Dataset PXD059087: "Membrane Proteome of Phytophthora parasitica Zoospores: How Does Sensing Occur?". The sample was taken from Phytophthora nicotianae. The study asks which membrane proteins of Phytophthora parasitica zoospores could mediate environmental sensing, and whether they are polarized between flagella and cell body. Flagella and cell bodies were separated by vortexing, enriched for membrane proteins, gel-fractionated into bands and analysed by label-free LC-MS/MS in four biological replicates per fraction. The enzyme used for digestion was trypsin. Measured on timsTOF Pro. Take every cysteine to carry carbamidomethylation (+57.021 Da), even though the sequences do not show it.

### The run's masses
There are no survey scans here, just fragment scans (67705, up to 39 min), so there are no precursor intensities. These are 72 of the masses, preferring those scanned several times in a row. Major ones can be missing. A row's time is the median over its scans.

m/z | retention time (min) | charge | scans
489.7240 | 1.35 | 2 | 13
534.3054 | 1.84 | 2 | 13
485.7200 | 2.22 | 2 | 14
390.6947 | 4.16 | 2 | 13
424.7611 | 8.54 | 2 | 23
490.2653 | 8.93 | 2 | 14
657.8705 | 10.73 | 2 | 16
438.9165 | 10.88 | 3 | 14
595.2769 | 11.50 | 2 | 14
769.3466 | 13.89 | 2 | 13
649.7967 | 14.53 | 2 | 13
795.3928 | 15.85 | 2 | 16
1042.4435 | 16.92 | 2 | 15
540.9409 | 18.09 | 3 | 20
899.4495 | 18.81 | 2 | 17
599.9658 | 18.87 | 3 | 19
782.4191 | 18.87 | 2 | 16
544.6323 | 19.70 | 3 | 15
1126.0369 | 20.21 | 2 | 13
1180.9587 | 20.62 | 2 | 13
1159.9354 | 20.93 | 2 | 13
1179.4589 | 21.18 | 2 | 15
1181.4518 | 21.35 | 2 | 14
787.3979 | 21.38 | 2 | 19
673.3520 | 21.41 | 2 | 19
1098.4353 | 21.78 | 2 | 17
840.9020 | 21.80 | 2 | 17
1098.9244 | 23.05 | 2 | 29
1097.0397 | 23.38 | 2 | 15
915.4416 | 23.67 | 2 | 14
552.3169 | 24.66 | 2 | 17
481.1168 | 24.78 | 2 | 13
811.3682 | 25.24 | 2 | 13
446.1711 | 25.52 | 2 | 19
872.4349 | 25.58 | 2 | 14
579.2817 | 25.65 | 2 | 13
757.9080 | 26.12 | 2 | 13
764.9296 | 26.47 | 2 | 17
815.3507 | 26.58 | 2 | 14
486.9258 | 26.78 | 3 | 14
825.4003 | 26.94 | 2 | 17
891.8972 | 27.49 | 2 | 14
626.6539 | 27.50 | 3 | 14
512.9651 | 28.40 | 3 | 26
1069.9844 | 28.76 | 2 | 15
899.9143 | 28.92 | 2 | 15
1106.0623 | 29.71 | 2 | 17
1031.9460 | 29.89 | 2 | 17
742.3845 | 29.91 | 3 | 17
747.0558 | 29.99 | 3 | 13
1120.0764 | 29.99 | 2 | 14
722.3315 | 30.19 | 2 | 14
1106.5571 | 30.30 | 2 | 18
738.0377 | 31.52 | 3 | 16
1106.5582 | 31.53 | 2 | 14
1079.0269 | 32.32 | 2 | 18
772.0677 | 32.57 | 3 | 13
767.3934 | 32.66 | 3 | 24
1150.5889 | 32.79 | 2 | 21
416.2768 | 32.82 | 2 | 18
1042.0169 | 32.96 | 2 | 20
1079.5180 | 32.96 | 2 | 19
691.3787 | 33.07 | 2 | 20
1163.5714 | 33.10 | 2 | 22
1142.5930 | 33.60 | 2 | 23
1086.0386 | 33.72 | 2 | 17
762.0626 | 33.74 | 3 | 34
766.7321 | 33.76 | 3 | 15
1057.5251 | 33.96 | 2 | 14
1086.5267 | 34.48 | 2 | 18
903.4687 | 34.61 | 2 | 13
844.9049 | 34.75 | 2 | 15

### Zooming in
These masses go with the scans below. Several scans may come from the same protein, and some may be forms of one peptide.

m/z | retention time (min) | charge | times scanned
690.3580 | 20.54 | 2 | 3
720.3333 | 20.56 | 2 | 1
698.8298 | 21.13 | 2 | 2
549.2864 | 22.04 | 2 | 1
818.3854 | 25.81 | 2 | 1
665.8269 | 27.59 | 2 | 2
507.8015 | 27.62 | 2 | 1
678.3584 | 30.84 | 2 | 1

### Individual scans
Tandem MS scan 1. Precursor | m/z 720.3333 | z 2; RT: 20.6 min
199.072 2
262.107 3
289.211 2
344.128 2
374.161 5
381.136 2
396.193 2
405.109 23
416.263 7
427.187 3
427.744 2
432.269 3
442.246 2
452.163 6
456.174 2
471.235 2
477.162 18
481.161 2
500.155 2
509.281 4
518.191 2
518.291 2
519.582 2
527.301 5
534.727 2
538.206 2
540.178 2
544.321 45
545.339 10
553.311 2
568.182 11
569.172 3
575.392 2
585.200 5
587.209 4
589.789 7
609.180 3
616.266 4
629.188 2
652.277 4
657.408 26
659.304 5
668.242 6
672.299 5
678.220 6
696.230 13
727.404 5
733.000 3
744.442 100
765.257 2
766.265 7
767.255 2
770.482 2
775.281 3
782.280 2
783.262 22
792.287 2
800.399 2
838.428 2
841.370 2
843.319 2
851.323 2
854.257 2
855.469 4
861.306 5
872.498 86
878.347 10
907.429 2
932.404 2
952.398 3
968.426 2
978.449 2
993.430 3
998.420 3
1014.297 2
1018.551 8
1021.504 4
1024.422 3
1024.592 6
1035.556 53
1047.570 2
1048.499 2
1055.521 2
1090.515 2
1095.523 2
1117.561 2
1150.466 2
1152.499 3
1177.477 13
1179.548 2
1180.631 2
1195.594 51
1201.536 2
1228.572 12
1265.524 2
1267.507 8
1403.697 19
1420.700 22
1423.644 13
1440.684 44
Ranking:
1. DECYQSIQQLR 99%
Annotated peaks:
405.109: b3
416.263: y3
427.744: y7-H2O^2+
452.163: int CYQ
509.281: y8-H2O^2+
518.291: y8^2+
527.301: y4-NH3
540.178: a4
544.321: y4
568.182: b4
589.789: y9-NH3^2+
657.408: y5
678.220: b5-H2O
696.230: b5
727.404: y6-NH3
744.442: y6
765.257: b6-H2O
783.262: b6
855.469: y7-NH3
872.498: y7
878.347: b7-H2O
1018.551: y8-NH3
1024.422: b8
1035.556: y8
1195.594: y9

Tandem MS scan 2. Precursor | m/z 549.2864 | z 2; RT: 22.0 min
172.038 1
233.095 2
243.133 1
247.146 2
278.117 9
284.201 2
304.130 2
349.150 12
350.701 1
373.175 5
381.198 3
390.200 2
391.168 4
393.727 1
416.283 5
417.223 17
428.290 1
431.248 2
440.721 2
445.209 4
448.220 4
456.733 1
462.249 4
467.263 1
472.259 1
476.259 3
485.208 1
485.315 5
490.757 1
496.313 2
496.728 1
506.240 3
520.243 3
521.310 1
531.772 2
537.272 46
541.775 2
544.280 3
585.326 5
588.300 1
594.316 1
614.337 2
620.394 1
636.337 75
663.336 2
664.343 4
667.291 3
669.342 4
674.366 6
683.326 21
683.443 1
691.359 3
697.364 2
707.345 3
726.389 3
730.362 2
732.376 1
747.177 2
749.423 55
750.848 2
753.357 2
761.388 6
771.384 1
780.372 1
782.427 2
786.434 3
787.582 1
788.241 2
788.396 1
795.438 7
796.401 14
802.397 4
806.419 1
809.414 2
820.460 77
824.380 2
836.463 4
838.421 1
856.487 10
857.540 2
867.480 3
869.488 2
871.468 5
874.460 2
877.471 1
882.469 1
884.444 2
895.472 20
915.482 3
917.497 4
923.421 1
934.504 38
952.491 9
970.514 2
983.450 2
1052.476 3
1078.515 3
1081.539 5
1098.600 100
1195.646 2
Ranking:
1. YNALVFQDK 99%
Annotated peaks:
247.146: int VF
278.117: b2
349.150: b3
373.175: y3-NH3
390.200: y3
445.209: b4-NH3
520.243: y4-NH3
537.272: y4
544.280: b5-NH3
636.337: y5
749.423: y6
820.460: y7
934.504: y8

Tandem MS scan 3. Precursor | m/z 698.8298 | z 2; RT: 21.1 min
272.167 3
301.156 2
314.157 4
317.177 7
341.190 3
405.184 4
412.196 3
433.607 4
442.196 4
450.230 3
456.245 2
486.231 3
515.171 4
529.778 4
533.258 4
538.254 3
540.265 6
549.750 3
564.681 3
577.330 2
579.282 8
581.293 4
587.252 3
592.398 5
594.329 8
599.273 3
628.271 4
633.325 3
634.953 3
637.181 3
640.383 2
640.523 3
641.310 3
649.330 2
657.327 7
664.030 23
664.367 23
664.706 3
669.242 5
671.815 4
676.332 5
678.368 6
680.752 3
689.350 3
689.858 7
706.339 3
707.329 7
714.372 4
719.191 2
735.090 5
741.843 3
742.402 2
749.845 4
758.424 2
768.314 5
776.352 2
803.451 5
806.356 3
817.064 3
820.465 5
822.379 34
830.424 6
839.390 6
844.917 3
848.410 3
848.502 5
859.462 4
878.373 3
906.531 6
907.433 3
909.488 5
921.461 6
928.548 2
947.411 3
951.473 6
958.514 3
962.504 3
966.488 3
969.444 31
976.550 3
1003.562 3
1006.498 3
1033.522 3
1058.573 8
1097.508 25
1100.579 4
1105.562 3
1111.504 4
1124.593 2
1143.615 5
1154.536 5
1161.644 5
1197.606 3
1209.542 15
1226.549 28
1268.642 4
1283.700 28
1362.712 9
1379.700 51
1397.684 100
Ranking:
1. AVEQFDQEFQR 99%
Annotated peaks:
579.282: y4
689.350: y5-H2O
822.379: y6
947.411: b8
969.444: y7
1097.508: y8
1226.549: y9

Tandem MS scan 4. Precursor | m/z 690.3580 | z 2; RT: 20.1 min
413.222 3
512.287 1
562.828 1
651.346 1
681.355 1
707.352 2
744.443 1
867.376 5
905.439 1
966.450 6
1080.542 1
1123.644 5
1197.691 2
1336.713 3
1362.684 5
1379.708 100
Ranking:
1. FSDGEVIVAQGTR with an M+1 precursor 55%
Annotated peaks:
744.443: y7

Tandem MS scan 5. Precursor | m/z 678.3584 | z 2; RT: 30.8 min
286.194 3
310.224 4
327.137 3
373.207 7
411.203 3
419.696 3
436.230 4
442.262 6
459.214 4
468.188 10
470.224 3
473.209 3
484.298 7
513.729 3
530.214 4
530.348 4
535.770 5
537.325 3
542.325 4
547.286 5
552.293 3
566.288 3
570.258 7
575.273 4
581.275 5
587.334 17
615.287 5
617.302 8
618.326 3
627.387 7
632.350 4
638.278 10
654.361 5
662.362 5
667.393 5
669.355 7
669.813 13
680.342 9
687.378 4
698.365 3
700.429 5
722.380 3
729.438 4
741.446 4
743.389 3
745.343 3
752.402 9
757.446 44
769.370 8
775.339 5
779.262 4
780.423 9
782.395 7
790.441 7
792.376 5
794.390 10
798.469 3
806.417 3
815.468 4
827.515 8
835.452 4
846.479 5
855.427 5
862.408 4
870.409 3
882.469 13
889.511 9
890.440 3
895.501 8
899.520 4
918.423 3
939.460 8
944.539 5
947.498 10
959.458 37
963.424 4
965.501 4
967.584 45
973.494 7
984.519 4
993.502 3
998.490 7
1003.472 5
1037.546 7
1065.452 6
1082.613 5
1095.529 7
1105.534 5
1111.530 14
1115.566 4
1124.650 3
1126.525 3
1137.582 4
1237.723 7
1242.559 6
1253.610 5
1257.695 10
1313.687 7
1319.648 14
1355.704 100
Ranking:
1. EGSDPLGLITPEK 99%
Annotated peaks:
373.207: y3
484.298: y9^2+
587.334: y5
638.278: b7-H2O
669.355: precursor-H2O^2+
700.429: y6
757.446: y7
769.370: b8
882.469: b9
965.501: b10-H2O
967.584: y9
1082.613: y10
1355.704: precursor

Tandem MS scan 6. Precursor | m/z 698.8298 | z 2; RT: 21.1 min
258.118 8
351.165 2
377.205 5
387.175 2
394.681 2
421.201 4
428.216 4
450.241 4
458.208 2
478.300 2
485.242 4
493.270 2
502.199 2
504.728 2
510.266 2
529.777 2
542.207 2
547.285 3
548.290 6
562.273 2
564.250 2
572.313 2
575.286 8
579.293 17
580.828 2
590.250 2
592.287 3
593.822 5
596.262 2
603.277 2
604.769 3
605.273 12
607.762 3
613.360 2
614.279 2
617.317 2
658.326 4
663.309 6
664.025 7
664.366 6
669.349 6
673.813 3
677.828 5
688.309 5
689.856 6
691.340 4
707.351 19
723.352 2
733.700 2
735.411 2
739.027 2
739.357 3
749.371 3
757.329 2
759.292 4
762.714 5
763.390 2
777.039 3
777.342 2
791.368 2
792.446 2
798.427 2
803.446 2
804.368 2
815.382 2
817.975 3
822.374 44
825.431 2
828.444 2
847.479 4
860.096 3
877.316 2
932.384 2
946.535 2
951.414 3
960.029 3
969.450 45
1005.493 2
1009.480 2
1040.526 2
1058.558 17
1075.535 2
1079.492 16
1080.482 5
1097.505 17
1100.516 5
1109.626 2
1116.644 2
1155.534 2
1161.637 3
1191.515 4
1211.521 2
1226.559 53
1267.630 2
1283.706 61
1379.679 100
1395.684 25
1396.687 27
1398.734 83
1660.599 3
Same precursor as scan 3 and at about the same time. Shared peaks include scan 3's y4, y6, y7, y8 and y9.
Ranking:
1. AVEQFDQEFQR 99%
Annotated peaks:
428.216: b4
450.241: y3
562.273: y4-NH3
575.286: b5
579.293: y4
604.769: y9-H2O^2+
605.273: y9-NH3^2+
663.309: y10^2+
707.351: y5
804.368: y6-H2O
822.374: y6
969.450: y7
1079.492: y8-H2O
1080.482: y8-NH3
1097.505: y8
1226.559: y9

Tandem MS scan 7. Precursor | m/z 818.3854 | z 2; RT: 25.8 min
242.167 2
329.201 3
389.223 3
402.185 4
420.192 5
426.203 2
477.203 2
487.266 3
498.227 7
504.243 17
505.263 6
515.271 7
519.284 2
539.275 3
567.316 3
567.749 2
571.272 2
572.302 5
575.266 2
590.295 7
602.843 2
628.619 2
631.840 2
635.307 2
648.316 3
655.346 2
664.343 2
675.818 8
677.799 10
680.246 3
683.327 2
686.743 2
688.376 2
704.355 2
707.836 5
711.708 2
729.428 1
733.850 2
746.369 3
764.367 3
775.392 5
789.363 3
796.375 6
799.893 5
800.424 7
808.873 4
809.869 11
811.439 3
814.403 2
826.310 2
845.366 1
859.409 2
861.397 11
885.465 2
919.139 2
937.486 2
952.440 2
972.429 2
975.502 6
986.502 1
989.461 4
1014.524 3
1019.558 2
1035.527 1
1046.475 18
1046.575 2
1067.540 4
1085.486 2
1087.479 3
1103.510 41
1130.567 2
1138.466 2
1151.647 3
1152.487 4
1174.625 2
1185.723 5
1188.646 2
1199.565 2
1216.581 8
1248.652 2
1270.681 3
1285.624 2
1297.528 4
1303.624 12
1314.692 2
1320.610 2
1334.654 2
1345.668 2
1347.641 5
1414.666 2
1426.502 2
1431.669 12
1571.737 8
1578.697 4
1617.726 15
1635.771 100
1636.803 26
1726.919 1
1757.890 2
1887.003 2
Ranking:
1. GFQSLGGQDEIDVDR 99%
Annotated peaks:
402.185: b4-H2O
420.192: b4
504.243: y4
515.271: b5-H2O
590.295: b6
707.836: y13-NH3^2+
746.369: y6
809.869: precursor-NH3^2+
861.397: y7
972.429: y8-NH3
989.461: y8
1046.475: y9
1085.486: y10-H2O
1103.510: y10
1199.565: y11-NH3
1216.581: y11
1285.624: y12-H2O
1303.624: y12
1414.666: y13-NH3
1431.669: y13
1635.771: precursor

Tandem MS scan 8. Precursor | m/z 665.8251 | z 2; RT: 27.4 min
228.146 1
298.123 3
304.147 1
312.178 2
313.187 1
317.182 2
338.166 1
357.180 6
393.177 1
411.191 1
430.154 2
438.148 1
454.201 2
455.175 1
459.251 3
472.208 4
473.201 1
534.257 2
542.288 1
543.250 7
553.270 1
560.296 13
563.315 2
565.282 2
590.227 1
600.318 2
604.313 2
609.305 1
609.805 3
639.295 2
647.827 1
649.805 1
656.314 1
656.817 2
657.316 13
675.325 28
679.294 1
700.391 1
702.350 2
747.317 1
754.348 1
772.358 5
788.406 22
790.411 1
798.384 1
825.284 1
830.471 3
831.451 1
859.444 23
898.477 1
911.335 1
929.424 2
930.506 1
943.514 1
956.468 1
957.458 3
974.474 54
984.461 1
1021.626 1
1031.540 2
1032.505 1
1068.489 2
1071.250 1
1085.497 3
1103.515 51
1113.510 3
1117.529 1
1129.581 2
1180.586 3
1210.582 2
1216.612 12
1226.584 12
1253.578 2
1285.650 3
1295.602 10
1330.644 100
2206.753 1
Ranking:
1. NLEDALDTFHR 99%
Annotated peaks:
312.178: y2
338.166: y5^2+
357.180: b3
454.201: b4-H2O
455.175: b4-NH3
459.251: y3
472.208: b4
542.288: y4-H2O
543.250: b5
560.296: y4
639.295: b6-NH3
656.314: b6
656.817: precursor-H2O^2+
657.316: precursor-NH3^2+
675.325: y5
788.406: y6
859.444: y7
956.468: y8-H2O
957.458: y8-NH3
974.474: y8
1085.497: y9-H2O
1103.515: y9
1216.612: y10
1330.644: precursor

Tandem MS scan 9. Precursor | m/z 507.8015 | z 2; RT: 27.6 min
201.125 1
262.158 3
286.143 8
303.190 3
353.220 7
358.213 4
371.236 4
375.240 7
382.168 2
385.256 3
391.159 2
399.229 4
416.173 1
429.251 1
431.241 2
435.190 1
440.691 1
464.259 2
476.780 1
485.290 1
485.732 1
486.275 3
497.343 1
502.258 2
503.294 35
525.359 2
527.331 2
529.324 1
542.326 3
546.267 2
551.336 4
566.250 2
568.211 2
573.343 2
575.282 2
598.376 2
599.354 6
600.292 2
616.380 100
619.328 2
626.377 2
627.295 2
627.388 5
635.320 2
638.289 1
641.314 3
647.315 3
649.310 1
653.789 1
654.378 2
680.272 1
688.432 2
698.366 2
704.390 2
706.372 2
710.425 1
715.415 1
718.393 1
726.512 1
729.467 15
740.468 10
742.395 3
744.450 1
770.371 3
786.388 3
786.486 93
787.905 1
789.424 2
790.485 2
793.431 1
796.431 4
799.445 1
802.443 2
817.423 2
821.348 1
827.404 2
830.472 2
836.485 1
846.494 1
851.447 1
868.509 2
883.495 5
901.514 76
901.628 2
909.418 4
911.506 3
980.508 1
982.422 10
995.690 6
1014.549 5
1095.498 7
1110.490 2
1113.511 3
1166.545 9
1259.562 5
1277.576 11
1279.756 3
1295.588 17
Ranking:
1. LDGILQISR 99%
Annotated peaks:
201.125: a2
286.143: b3
358.213: y3-NH3
375.240: y3
399.229: b4
485.290: y4-H2O
486.275: y4-NH3
503.294: y4
598.376: y5-H2O
599.354: y5-NH3
616.380: y5
729.467: y6
786.486: y7
883.495: y8-H2O
901.514: y8

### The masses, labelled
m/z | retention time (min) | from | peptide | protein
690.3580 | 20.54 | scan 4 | FSDGEVIVAQGTR with an M+1 precursor (uncertain) | cGMP-dependent protein kinase (W2LA39), if the peptide is right
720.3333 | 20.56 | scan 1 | DECYQSIQQLR | VASt domain-containing protein (W2KQM7)
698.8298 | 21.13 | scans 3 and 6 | AVEQFDQEFQR | Autophagy-related protein 11 (A0A0W8BHW9)
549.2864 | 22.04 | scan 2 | YNALVFQDK | Autophagy-related protein 11 (A0A0W8BHW9)
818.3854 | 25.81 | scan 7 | GFQSLGGQDEIDVDR | VASt domain-containing protein (W2KQM7)
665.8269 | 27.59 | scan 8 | NLEDALDTFHR | Autophagy-related protein 11 (A0A0W8BHW9)
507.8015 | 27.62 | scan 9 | LDGILQISR | cGMP-dependent protein kinase (W2LA39)
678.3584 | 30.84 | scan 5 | EGSDPLGLITPEK | cGMP-dependent protein kinase (W2LA39)

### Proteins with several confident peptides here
- Scans 1 and 7: 2 peptides of VASt domain-containing protein (L917_13380, W2KQM7). These scans cover residues 360-374 and 887-897 of its 1282 residues.
- Scans 2, 3, 6 and 8: 3 peptides of Autophagy-related protein 11 (AM587_10012236, A0A0W8BHW9). These scans cover residues 959-969, 992-1000 and 1026-1036 of its 1104 residues.
- Scans 5 and 9: 2 peptides of cGMP-dependent protein kinase (L917_07699, W2LA39). These scans cover residues 887-899 and 1749-1757 of its 1851 residues. Scan 4 may belong here too.